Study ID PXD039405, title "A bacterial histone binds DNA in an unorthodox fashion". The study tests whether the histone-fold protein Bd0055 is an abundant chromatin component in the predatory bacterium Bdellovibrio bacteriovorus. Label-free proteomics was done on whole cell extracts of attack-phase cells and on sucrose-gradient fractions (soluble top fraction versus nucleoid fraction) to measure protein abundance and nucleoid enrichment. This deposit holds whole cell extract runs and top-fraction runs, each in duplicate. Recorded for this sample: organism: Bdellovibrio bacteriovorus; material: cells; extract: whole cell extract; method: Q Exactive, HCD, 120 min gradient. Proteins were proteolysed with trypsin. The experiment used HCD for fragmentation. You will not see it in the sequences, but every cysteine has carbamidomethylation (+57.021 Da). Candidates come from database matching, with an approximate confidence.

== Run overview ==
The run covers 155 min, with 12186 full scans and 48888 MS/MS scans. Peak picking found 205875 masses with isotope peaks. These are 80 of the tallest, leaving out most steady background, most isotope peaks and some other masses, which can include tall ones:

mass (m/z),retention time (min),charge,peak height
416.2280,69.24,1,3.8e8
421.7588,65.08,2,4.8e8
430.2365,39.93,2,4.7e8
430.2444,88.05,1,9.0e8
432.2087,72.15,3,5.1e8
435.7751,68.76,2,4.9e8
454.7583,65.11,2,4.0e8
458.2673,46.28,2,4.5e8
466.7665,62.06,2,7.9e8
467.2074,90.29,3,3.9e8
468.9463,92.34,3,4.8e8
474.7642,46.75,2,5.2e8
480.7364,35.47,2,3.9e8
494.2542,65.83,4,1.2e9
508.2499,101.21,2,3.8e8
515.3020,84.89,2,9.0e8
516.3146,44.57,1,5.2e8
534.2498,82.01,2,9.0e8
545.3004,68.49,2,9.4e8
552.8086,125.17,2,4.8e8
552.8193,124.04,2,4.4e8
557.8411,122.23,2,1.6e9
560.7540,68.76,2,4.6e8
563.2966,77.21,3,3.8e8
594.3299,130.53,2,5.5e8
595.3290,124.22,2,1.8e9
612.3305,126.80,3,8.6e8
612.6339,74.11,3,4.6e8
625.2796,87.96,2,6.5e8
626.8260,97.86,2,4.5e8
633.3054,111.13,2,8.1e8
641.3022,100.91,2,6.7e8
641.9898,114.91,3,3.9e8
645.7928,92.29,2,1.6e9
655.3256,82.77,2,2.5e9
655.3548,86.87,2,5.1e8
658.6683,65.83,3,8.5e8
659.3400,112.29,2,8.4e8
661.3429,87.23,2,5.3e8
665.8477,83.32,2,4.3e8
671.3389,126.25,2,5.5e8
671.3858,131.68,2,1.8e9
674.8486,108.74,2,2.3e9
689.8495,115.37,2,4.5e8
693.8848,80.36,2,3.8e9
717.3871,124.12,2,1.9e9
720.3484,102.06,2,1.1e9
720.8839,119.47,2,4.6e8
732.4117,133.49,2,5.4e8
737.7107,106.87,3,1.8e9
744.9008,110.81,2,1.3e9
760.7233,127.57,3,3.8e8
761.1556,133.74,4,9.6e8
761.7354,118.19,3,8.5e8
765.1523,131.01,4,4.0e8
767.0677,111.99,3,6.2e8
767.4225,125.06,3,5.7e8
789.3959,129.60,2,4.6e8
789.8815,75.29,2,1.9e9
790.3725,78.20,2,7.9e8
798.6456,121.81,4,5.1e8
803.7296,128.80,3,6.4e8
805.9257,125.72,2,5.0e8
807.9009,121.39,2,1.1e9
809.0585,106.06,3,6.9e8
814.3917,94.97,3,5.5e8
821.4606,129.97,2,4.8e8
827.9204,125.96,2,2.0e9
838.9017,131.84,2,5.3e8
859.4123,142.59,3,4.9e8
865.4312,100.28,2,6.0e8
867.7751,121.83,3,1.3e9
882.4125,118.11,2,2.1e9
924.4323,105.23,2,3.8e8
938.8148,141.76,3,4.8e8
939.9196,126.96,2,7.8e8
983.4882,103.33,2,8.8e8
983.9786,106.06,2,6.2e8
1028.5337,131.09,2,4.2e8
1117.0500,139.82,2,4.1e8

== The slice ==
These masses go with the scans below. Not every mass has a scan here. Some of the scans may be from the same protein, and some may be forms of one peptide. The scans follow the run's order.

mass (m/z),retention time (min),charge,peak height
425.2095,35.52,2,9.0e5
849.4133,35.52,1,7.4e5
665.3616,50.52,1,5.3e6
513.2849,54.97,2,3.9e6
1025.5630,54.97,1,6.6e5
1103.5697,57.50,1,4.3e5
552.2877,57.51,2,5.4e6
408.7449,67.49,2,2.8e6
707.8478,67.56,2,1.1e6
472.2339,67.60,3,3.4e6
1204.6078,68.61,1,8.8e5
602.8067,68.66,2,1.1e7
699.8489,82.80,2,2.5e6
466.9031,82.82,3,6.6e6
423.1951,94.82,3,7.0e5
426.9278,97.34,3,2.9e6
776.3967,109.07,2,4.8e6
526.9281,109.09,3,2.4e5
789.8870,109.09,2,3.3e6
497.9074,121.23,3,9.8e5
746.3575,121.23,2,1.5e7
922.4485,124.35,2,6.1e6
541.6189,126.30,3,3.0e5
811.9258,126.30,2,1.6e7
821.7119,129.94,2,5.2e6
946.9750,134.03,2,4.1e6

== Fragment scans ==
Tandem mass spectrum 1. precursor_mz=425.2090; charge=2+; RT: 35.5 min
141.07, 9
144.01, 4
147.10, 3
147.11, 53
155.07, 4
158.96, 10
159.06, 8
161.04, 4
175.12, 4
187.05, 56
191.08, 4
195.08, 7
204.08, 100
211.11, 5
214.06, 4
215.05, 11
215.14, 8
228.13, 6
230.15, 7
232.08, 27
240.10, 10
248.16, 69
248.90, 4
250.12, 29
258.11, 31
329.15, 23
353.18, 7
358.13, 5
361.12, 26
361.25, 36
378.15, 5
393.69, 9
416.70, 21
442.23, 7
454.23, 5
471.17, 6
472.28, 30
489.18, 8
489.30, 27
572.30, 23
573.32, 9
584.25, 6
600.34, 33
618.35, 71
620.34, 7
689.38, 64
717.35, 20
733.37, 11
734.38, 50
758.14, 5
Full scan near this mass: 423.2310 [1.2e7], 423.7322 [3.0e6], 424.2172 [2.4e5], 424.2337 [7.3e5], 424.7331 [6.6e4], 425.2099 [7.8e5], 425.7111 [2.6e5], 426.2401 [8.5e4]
ID: CAEQLTK, very strong, 99%
From: site-specific DNA-methyltransferase (adenine-specific) (hsdM, Q6MH61)
Peak identities:
ion	m/z
y(1)	147.11
a(2)	204.08
b(2)-H2O	214.06
internal-LT	215.14
y(2)-H2O	230.15
b(2)	232.08
internal-EQ-H2O	240.10
y(2)	248.16
internal-EQ	258.11
internal-AEQ	329.15
b(3)	361.12
y(3)	361.25
b(4)-H2O	471.17
y(4)-NH3	472.28
b(4)	489.18
y(4)	489.30
b(5)-H2O	584.25
y(5)-H2O	600.34
y(5)	618.35
y(6)	689.38

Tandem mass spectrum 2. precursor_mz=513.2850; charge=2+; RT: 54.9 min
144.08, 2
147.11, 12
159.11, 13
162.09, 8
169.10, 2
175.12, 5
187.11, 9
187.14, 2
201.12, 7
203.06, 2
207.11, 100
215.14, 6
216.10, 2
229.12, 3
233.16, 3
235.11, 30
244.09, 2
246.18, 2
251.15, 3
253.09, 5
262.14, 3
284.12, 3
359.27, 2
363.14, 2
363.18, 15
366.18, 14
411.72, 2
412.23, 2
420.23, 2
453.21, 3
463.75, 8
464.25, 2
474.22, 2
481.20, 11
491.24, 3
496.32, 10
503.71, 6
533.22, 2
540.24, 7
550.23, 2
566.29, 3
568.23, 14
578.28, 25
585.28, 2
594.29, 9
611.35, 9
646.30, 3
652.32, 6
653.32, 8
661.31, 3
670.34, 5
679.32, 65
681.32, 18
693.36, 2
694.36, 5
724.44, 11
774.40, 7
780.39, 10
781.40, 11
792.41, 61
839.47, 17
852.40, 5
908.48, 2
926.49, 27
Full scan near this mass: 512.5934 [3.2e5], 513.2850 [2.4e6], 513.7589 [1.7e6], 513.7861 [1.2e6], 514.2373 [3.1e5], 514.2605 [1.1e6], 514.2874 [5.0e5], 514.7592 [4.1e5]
ID: VSDIDHIVK, very strong, 99%
From: site-specific DNA-methyltransferase (adenine-specific) (hsdM, Q6MH61)
Peak identities:
ion	m/z
y(1)	147.11
a(2)	159.11
b(2)-H2O	169.10
b(2)	187.11
y(2)	246.18
b(3)-H2O	284.12
y(3)	359.27
internal-IDH	366.18
y(7)-NH3 2+	411.72
y(7) 2+	420.23
y(8) 2+	463.75
internal-DIDH	481.20
y(4)	496.32
y(5)	611.35
y(6)	724.44
b(7)	780.39
y(7)	839.47
y(8)-H2O	908.48
y(8)	926.49

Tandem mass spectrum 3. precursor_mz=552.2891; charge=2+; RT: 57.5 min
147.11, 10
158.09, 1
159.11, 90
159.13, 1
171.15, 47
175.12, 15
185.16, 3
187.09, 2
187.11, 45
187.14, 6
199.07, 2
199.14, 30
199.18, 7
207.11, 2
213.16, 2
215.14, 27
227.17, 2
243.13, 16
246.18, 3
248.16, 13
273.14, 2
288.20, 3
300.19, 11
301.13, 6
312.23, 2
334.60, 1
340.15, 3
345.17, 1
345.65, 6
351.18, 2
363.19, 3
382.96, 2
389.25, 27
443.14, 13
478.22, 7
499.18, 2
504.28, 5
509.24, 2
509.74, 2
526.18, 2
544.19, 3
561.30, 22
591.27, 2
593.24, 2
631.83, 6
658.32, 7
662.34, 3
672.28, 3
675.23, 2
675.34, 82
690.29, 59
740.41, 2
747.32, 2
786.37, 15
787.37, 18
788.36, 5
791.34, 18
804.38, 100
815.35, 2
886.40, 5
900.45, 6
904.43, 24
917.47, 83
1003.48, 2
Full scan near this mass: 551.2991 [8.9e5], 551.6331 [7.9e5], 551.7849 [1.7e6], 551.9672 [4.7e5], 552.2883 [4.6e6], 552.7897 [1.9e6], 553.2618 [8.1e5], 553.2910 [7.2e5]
ID: SVIENGDTIR, very strong, 99%
From: site-specific DNA-methyltransferase (adenine-specific) (hsdM, Q6MH61)
Peak identities:
ion	m/z
y(1)-NH3	158.09
a(2)	159.11
y(1)	175.12
internal-VI-CO	185.16
b(2)	187.11
internal-TI-CO	187.14
internal-VI	213.16
internal-TI	215.14
internal-IE	243.13
y(2)	288.20
b(3)	300.19
y(3)	389.25
y(4)	504.28
y(5)	561.30
y(6)-NH3	658.32
y(6)	675.34
y(7)-H2O	786.37
y(7)	804.38
y(8)-NH3	900.45
y(8)	917.47

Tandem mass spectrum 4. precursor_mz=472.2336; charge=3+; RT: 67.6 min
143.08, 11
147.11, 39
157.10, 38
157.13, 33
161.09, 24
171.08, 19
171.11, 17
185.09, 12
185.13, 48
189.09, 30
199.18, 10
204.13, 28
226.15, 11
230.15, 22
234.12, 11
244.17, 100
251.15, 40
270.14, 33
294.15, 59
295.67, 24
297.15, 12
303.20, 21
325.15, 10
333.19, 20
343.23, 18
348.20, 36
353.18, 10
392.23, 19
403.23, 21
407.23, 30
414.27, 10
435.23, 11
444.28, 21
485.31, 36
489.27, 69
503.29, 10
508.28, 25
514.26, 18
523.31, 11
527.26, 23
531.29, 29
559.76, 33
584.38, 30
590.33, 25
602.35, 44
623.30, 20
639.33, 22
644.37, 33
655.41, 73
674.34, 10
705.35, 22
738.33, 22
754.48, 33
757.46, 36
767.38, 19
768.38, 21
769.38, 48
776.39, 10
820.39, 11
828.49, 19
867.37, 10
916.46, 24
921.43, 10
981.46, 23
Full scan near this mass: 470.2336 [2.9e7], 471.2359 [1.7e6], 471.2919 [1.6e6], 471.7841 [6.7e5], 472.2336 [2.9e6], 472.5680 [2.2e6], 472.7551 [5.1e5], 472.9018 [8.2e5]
ID: SPLHLEDDTIM(ox)K, very strong, 99%
From: site-specific DNA-methyltransferase (adenine-specific) (hsdM, Q6MH61)
Peak identities:
ion	m/z
y(1)	147.11
a(2)	157.10
b(2)	185.09
y(2)-CH4SO	230.15
y(2)	294.15
y(3)-CH4SO	343.23
y(3)	407.23
b(4)	435.23
y(4)-CH4SO	444.28
y(4)	508.28
y(5)	623.30
y(6)-CH4SO	674.34
y(6)	738.33
y(7)	867.37
y(8)-CH4SO	916.46
Probable second peptide in the scan: STVAVAGLPK/2 at m/z 471.78, with b(2) 189.09, y(2) 244.17, y(4) 414.27, y(5) 485.31, y(6) 584.38, y(7) 655.41, y(8) 754.48

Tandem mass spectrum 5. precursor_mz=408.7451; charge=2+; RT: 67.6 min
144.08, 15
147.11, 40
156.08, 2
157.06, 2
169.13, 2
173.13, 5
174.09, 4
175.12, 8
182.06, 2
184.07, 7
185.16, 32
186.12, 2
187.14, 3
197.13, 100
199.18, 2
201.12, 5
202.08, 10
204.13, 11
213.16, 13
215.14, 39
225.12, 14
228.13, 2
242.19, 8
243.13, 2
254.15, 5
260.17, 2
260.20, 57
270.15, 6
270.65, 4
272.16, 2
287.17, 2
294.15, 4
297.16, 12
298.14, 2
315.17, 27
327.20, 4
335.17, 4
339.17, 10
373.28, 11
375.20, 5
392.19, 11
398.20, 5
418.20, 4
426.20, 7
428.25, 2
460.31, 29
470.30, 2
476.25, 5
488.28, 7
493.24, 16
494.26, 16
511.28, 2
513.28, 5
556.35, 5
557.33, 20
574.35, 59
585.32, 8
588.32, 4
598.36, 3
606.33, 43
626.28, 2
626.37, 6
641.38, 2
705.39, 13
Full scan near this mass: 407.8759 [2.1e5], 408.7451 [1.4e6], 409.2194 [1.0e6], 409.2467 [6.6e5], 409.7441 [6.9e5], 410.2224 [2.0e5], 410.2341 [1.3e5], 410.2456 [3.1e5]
ID: EINSILK, strong, 95%
From: site-specific DNA-methyltransferase (adenine-specific) (hsdM, Q6MH61)
Peak identities:
ion	m/z
y(1)	147.11
a(2)	215.14
b(2)-H2O	225.12
y(2)-H2O	242.19
b(2)	243.13
y(2)	260.20
internal-INS-H2O	297.16
internal-INS	315.17
b(3)-H2O	339.17
y(3)	373.28
b(4)-H2O	426.20
internal-INSI	428.25
y(4)	460.31
y(5)-H2O	556.35
y(5)-NH3	557.33
y(5)	574.35

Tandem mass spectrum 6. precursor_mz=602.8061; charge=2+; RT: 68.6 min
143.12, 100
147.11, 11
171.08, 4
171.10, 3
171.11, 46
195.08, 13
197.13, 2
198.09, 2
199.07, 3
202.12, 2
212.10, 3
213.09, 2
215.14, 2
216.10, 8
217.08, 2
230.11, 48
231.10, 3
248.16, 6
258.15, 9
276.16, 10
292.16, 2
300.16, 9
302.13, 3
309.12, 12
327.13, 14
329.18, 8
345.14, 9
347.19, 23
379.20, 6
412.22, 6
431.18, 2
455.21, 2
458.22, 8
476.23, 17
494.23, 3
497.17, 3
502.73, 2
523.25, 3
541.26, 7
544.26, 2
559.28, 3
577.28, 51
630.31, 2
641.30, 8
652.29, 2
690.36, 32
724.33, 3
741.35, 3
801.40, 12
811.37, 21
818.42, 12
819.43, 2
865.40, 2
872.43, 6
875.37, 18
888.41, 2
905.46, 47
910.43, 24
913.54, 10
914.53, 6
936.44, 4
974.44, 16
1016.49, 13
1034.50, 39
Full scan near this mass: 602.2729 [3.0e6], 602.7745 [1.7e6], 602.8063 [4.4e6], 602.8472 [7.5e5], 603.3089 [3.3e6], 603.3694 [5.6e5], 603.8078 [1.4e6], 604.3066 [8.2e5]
ID: GIESQITEAEK, very strong, 99%
From: site-specific DNA-methyltransferase (adenine-specific) (hsdM, Q6MH61)
Peak identities:
ion	m/z
a(2)	143.12
y(1)	147.11
b(2)	171.11
internal-IT-H2O	197.13
internal-SQ-H2O	198.09
internal-ES-H2O	199.07
internal-TE-H2O	213.09
internal-IT	215.14
internal-SQ	216.10
internal-ES	217.08
internal-TE	231.10
y(2)-H2O	258.15
y(2)	276.16
b(3)	300.16
internal-TEA	302.13
internal-ESQ-H2O	327.13
y(3)-H2O	329.18
internal-ESQ	345.14
y(3)	347.19
internal-TEAE	431.18
y(4)-H2O	458.22
y(4)	476.23
y(5)-H2O	559.28
y(5)	577.28
y(6)	690.36
y(7)-NH3	801.40
y(7)	818.42
y(8)	905.46
y(9)-H2O	1016.49
y(9)	1034.50
Probable second peptide in the scan: TQVSM(ox)FDMTK/2 at m/z 602.27, with b(2) 230.11, y(2) 248.16, y(3) 379.20, y(4) 494.23, y(5) 641.30, y(7) 875.37, y(8) 974.44

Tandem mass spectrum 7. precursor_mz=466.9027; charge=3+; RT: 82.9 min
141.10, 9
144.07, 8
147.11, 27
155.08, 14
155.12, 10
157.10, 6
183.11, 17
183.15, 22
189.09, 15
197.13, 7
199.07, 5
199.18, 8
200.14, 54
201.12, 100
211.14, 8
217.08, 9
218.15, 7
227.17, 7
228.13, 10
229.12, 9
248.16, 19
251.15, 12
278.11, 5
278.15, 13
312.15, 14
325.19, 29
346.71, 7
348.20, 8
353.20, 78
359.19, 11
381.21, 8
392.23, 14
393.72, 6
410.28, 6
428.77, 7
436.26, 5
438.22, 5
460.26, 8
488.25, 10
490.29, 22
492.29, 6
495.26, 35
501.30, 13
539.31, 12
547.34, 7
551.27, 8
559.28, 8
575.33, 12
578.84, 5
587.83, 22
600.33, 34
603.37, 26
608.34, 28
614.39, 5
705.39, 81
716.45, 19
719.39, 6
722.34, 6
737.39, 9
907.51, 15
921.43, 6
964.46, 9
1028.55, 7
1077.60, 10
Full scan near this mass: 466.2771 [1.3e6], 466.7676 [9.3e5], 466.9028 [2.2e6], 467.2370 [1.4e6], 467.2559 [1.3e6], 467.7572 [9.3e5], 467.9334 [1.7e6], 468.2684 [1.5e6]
Against scan 4, the neutral mass is about 15.99 Da lighter. The peaks in common include that scan's y(1). Shifted by that mass: scan 4's y(2) to 278.15, y(4) to 492.29, y(6) to 722.34.
ID: SPLHLEDDTIMK, strong, 90%
From: site-specific DNA-methyltransferase (adenine-specific) (hsdM, Q6MH61)
Peak identities:
ion	m/z
y(1)	147.11
a(2)	157.10
y(2)	278.15
y(4)	492.29
y(9) 2+	551.27
y(6)	722.34
y(8)	964.46
Probable second peptide in the scan: DLPINYAK/2 at m/z 467.26, with y(2) 218.15, b(2) 229.12, y(3) 381.21, y(4) 495.26, y(5) 608.34, y(6) 705.39

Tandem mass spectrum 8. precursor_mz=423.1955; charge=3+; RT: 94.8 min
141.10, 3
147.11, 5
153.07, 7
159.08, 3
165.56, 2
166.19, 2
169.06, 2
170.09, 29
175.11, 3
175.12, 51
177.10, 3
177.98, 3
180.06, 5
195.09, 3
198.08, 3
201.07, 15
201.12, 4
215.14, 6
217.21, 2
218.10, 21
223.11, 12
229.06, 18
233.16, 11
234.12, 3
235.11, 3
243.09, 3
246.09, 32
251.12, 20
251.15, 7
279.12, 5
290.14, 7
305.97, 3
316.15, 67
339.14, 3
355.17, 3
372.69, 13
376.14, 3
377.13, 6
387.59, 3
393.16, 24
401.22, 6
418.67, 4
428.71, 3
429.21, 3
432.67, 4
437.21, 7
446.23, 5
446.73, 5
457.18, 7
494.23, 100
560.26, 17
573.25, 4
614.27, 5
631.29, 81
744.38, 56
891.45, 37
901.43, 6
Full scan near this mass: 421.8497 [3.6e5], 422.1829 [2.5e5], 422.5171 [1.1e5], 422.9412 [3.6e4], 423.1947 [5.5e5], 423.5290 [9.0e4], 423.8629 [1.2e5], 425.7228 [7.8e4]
ID: MNMFLHGFDR, very strong, 99%
From: site-specific DNA-methyltransferase (adenine-specific) (hsdM, Q6MH61)
Peak identities:
ion	m/z
y(1)	175.12
internal-HG	195.09
a(2)	218.10
b(2)-NH3	229.06
b(2)	246.09
internal-MF-CO	251.12
internal-LH	251.15
internal-MF	279.12
y(2)	290.14
y(5) 2+	316.15
y(6) 2+	372.69
b(3)	377.13
internal-NMF	393.16
y(3)	437.21
y(7) 2+	446.23
y(7) 2+ isotope	446.73
internal-HGFD	457.18
y(4)	494.23
y(9)-NH3 2+	560.26
y(5)-NH3	614.27
y(5)	631.29
y(6)	744.38
y(7)	891.45

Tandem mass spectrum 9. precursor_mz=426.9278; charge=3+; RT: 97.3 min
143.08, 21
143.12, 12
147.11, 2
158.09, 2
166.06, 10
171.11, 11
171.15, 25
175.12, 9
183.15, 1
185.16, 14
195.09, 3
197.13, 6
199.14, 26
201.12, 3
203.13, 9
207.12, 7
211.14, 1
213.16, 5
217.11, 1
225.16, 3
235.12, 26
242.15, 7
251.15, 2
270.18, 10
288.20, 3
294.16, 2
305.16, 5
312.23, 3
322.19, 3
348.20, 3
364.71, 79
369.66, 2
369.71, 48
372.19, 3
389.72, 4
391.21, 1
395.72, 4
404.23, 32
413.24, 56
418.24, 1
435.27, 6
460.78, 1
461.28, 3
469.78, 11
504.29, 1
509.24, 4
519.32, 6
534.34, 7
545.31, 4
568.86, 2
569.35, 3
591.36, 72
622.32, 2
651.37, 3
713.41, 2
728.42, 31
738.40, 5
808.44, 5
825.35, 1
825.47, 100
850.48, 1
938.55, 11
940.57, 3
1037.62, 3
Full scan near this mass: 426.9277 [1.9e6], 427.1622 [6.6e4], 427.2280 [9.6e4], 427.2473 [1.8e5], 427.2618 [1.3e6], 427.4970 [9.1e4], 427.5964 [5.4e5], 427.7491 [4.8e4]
ID: AAVVLPHGVLFR, very strong, 99%
From: site-specific DNA-methyltransferase (adenine-specific) (hsdM, Q6MH61)
Peak identities:
ion	m/z
b(2)	143.08
internal-AV-CO	143.12
y(1)-NH3	158.09
internal-AV	171.11
internal-VV-CO	171.15
y(1)	175.12
internal-LP-CO	183.15
internal-VL-CO	185.16
internal-HG	195.09
internal-VV	199.14
internal-PH-CO	207.12
internal-LP	211.14
internal-VL	213.16
internal-PH	235.12
b(3)	242.15
internal-AVV	270.18
internal-HGV	294.16
y(2)-NH3	305.16
internal-VVL	312.23
y(2)	322.19
internal-LPH	348.20
y(6) 2+	364.71
internal-PHGV	391.21
y(7) 2+	413.24
y(3)-NH3	418.24
y(3)	435.27
y(8) 2+	469.78
internal-PHGVL	504.29
y(9) 2+	519.32
y(4)	534.34
y(10) 2+	568.86
y(5)	591.36
y(6)	728.42
y(7)-NH3	808.44
y(7)	825.47
y(8)	938.55
y(9)	1037.62

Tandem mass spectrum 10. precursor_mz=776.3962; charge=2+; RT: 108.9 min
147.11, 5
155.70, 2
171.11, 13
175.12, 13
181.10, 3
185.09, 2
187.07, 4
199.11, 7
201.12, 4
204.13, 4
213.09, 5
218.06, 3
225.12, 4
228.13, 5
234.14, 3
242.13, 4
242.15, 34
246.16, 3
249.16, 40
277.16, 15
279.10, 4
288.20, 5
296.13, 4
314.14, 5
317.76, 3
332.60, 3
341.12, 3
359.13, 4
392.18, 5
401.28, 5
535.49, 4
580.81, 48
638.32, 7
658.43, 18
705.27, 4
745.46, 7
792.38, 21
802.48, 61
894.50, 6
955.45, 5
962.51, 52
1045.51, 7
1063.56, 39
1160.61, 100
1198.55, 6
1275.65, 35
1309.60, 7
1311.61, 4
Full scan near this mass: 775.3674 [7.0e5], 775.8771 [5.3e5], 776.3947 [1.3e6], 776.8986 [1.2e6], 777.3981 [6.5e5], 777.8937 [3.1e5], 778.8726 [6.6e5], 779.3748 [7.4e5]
ID: IYDPTCGSGSLLIR, very strong, 99%
From: site-specific DNA-methyltransferase (adenine-specific) (hsdM, Q6MH61)
Peak identities:
ion	m/z
internal-PT-CO	171.11
y(1)	175.12
internal-PT-H2O	181.10
internal-DP-CO	185.09
internal-PT	199.11
internal-SL	201.12
internal-DP	213.09
internal-CG	218.06
a(2)	249.16
b(2)	277.16
internal-YD	279.10
y(2)	288.20
internal-DPT-H2O	296.13
internal-DPT	314.14
b(3)	392.18
y(3)	401.28
y(11) 2+	580.81
y(12) 2+	638.32
y(6)	658.43
y(7)	745.46
y(8)	802.48
y(9)	962.51
y(10)	1063.56
y(11)	1160.61
y(12)	1275.65

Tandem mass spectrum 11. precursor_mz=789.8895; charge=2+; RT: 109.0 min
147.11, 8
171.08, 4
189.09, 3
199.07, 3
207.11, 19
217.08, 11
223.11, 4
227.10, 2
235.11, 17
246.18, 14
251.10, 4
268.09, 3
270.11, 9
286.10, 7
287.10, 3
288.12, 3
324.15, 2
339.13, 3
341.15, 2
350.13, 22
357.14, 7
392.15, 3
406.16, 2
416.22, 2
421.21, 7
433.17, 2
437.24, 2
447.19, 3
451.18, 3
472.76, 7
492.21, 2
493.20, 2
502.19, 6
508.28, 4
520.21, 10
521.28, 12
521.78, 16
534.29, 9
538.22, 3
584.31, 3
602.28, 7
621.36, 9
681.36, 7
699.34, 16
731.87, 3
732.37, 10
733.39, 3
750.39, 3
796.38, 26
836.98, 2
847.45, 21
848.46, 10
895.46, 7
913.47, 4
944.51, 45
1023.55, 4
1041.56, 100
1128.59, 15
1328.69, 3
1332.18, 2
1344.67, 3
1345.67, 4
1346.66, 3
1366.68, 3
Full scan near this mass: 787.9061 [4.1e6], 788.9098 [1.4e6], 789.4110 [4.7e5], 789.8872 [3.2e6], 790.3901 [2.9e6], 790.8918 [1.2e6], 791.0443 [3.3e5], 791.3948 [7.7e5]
ID: YADTSPPPEIFDVK, very strong, 99%
From: site-specific DNA-methyltransferase (adenine-specific) (hsdM, Q6MH61)
Peak identities:
ion	m/z
y(1)	147.11
internal-TS-H2O	171.08
internal-TS	189.09
internal-DT-H2O	199.07
a(2)	207.11
internal-DT	217.08
internal-PE	227.10
b(2)	235.11
y(2)	246.18
internal-ADT-H2O	270.11
internal-ADT	288.12
internal-PPE	324.15
b(3)	350.13
internal-PPPE	421.21
b(4)-H2O	433.17
internal-PPEI	437.24
b(4)	451.18
y(8) 2+	472.76
y(4)	508.28
b(5)-H2O	520.21
y(9) 2+	521.28
y(9) 2+ isotope	521.78
internal-PPPEI	534.29
b(5)	538.22
internal-PPEIF	584.31
internal-PEIFD	602.28
y(5)	621.36
internal-PPPEIF	681.36
internal-PPEIFD	699.34
y(6)-NH3	733.39
y(6)	750.39
y(7)	847.45
y(8)	944.51
y(9)-H2O	1023.55
y(9)	1041.56
y(10)	1128.59
y(12)	1344.67
y(12) isotope	1345.67

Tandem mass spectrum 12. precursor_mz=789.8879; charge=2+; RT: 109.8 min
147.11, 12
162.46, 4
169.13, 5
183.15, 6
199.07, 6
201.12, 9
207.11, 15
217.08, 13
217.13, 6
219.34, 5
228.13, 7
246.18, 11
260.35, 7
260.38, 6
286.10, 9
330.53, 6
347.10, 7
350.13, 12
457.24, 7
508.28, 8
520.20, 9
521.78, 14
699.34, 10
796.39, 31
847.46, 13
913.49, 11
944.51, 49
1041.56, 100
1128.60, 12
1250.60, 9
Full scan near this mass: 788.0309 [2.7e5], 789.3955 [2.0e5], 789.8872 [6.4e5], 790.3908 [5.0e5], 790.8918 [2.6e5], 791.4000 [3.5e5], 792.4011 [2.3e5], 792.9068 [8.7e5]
The same precursor as scan 11. Recurring here: scan 11's b(3), y(1), y(2), y(4), y(7), y(8), y(9) and y(10).
ID: YADTSPPPEIFDVK, very strong, 99%
From: site-specific DNA-methyltransferase (adenine-specific) (hsdM, Q6MH61)
Peak identities:
ion	m/z
y(1)	147.11
internal-DT-H2O	199.07
a(2)	207.11
internal-DT	217.08
y(2)	246.18
b(3)	350.13
y(4)	508.28
b(5)-H2O	520.20
internal-PPEIFD	699.34
y(7)	847.46
y(8)	944.51
y(9)	1041.56
y(10)	1128.60

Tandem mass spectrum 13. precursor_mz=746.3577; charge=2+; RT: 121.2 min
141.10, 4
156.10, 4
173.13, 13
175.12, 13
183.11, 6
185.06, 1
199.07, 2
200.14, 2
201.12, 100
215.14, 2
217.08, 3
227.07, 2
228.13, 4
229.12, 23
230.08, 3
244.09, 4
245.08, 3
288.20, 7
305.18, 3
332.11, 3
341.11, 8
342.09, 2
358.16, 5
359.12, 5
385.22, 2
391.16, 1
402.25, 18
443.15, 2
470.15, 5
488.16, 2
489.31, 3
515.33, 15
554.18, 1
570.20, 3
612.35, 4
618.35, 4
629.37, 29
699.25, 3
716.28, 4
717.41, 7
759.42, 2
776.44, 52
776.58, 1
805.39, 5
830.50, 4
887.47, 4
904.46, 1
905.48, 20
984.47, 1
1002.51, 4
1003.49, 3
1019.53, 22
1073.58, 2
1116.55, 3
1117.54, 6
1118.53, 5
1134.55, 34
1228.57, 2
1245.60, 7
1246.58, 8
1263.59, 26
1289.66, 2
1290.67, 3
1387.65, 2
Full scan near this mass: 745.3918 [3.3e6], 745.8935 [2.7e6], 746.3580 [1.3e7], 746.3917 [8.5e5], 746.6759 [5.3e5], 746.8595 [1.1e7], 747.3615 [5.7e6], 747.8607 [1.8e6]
ID: DIEDNEFNLNIR, very strong, 99%
From: site-specific DNA-methyltransferase (adenine-specific) (hsdM, Q6MH61)
Peak identities:
ion	m/z
y(1)	175.12
internal-NL-CO	200.14
a(2)	201.12
internal-ED-CO	217.08
internal-ED-H2O	227.07
internal-NL	228.13
b(2)	229.12
internal-DN	230.08
internal-NE	244.09
internal-ED	245.08
y(2)	288.20
internal-EDN-H2O	341.11
b(3)	358.16
internal-EDN	359.12
y(3)-NH3	385.22
internal-NEF	391.16
y(3)	402.25
internal-EDNE	488.16
y(4)	515.33
b(5)-NH3	570.20
y(5)-NH3	612.35
y(5)	629.37
b(6)-NH3	699.25
b(6)	716.28
y(6)-NH3	759.42
y(6)	776.44
y(7)-H2O	887.47
y(7)	905.48
y(8)	1019.53
y(9)-H2O	1116.55
y(9)	1134.55
y(10)-H2O	1245.60
y(10)-NH3	1246.58
y(10)	1263.59

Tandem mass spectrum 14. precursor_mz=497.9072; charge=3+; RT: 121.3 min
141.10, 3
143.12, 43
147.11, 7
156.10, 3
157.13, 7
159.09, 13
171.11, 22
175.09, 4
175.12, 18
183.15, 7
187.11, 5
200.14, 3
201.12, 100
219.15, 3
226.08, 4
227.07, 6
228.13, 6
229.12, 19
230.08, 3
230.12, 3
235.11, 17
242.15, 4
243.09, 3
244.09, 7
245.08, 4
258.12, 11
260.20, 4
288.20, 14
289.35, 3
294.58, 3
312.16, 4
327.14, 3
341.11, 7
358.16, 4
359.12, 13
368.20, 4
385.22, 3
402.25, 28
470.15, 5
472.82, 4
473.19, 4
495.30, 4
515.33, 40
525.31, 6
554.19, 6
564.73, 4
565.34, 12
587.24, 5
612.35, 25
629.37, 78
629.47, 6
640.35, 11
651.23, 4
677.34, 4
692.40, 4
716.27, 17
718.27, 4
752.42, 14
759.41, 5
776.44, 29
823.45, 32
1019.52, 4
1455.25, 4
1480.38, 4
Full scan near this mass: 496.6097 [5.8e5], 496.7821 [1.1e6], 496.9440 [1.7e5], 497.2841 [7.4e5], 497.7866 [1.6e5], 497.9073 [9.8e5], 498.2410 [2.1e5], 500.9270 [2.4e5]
Same neutral mass as scan 13, in a different charge state and at about the same time. The peaks in common include that scan's b(6), y(1), y(2), y(3), y(4), y(5), y(6) and y(8).
ID: DIEDNEFNLNIR, very strong, 99%
From: site-specific DNA-methyltransferase (adenine-specific) (hsdM, Q6MH61)
Peak identities:
ion	m/z
y(1)	175.12
internal-NL-CO	200.14
a(2)	201.12
internal-NE-H2O	226.08
internal-ED-H2O	227.07
internal-NL	228.13
b(2)	229.12
internal-DN	230.08
internal-NE	244.09
internal-ED	245.08
y(2)	288.20
internal-EDN-H2O	341.11
b(3)	358.16
internal-EDN	359.12
y(3)-NH3	385.22
y(3)	402.25
b(4)	473.19
y(4)	515.33
b(5)	587.24
y(5)-NH3	612.35
y(5)	629.37
b(6)	716.27
y(6)-NH3	759.41
y(6)	776.44
y(8)	1019.52

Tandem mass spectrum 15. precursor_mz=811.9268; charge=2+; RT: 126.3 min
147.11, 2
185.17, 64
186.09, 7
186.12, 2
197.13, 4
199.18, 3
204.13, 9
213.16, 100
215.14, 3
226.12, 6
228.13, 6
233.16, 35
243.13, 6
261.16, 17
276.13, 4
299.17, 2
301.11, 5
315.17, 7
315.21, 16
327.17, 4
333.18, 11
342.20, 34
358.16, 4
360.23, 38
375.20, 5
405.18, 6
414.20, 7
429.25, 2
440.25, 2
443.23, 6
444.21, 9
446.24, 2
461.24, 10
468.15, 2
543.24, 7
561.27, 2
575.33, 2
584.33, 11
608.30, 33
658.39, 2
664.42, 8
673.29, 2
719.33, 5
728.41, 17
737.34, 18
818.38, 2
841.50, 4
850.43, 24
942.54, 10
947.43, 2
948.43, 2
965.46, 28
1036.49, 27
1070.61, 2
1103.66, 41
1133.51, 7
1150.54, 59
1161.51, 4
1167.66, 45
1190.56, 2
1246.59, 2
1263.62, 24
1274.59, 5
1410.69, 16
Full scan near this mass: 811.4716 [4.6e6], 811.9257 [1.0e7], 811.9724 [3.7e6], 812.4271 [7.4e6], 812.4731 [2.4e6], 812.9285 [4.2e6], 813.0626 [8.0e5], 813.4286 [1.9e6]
ID: VLFINADLEFQEGK, very strong, 99%
From: site-specific DNA-methyltransferase (adenine-specific) (hsdM, Q6MH61)
Peak identities:
ion	m/z
y(1)	147.11
a(2)	185.17
internal-NA	186.09
y(2)-H2O	186.12
y(2)	204.13
b(2)	213.16
internal-LE-CO	215.14
internal-IN	228.13
internal-LF-CO	233.16
internal-LE	243.13
internal-LF	261.16
internal-FQ	276.13
internal-INA	299.17
internal-NAD	301.11
y(3)-H2O	315.17
y(3)	333.18
internal-DLE	358.16
b(3)	360.23
internal-FIN	375.20
internal-EFQ	405.18
internal-INAD	414.20
y(4)-H2O	443.23
y(4)-NH3	444.21
internal-FINA	446.24
y(4)	461.24
y(5)	608.30
b(6)	658.39
y(6)-H2O	719.33
y(6)	737.34
y(7)	850.43
y(8)-NH3	948.43
y(8)	965.46
y(9)	1036.49
y(10)-NH3	1133.51
y(10)	1150.54
y(11)-NH3	1246.59
y(11)	1263.62
y(12)	1410.69
Probable second peptide in the scan: VLEIPQTLPM(ox)LPVR/2 at m/z 811.47, with b(3) 342.20, y(6) 728.41, y(7) 841.50, y(8) 942.54, y(10) 1167.66

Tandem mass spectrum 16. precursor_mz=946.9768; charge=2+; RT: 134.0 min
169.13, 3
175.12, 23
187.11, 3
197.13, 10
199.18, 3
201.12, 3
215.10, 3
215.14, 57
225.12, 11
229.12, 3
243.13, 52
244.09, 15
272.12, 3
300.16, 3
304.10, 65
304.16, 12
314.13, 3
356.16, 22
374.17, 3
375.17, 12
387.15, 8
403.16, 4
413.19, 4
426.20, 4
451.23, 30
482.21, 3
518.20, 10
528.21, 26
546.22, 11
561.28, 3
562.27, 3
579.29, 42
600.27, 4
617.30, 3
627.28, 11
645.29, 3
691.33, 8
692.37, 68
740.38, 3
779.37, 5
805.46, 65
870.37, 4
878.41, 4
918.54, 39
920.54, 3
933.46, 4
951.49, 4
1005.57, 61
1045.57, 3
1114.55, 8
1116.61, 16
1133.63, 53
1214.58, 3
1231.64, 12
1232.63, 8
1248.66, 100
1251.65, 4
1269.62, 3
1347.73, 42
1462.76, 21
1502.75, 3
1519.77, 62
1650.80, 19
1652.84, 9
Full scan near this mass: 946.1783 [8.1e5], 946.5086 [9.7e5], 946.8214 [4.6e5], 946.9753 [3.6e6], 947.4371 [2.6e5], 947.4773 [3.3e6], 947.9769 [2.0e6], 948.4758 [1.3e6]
ID: ELMGDVDQSIILQFER, very strong, 99%
From: site-specific DNA-methyltransferase (adenine-specific) (hsdM, Q6MH61)
Peak identities:
ion	m/z
y(1)	175.12
internal-DV-CO	187.11
internal-SI	201.12
internal-DV	215.10
a(2)	215.14
b(2)-H2O	225.12
b(2)	243.13
internal-DQ	244.09
internal-GDV	272.12
internal-MGD	304.10
y(2)	304.16
b(3)-H2O	356.16
b(3)	374.17
internal-GDVD	387.15
internal-MGDV	403.16
b(4)-H2O	413.19
y(3)	451.23
b(5)-H2O	528.21
b(5)	546.22
y(4)-H2O	561.28
y(4)	579.29
a(6)	617.30
b(6)-H2O	627.28
b(6)	645.29
y(5)	692.37
y(6)	805.46
b(8)-H2O	870.37
y(7)	918.54
y(8)	1005.57
y(9)-NH3	1116.61
y(9)	1133.63
y(10)-NH3	1231.64
y(10)	1248.66
y(11)	1347.73
y(12)	1462.76
y(13)-NH3	1502.75
y(13)	1519.77
y(14)	1650.80

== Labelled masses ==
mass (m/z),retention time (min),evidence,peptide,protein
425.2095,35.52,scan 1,CAEQLTK,hsdM
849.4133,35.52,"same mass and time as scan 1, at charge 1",CAEQLTK,hsdM
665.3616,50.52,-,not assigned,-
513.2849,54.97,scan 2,VSDIDHIVK,hsdM
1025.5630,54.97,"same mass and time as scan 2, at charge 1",VSDIDHIVK,hsdM
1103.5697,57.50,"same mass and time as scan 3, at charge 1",SVIENGDTIR,hsdM
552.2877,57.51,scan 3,SVIENGDTIR,hsdM
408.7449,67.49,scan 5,EINSILK,hsdM
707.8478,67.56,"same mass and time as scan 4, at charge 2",SPLHLEDDTIM(ox)K,hsdM
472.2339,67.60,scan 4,SPLHLEDDTIM(ox)K,hsdM
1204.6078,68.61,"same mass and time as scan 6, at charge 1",GIESQITEAEK,hsdM
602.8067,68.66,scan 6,GIESQITEAEK,hsdM
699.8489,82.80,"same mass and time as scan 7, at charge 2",SPLHLEDDTIMK,hsdM
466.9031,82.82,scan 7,SPLHLEDDTIMK,hsdM
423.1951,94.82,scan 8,MNMFLHGFDR,hsdM
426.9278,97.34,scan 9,AAVVLPHGVLFR,hsdM
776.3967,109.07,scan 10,IYDPTCGSGSLLIR,hsdM
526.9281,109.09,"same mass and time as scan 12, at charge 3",YADTSPPPEIFDVK,hsdM
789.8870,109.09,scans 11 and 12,YADTSPPPEIFDVK,hsdM
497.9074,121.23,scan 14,DIEDNEFNLNIR,hsdM
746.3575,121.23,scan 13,DIEDNEFNLNIR,hsdM
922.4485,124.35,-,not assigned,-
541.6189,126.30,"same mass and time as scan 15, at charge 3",VLFINADLEFQEGK,hsdM
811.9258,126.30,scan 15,VLFINADLEFQEGK,hsdM
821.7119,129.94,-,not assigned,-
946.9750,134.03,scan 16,ELMGDVDQSIILQFER,hsdM

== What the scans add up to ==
- Scans 1, 2, 3, 4, 5, 6, 7, 8, 9, 10, 11, 12, 13, 14, 15 and 16: 13 peptides of site-specific DNA-methyltransferase (adenine-specific) (hsdM, Q6MH61). These scans cover residues 206-226, 249-280, 336-347, 405-418, 425-433, 459-470, 472-485, 537-552 and 563-580 of its 585 residues.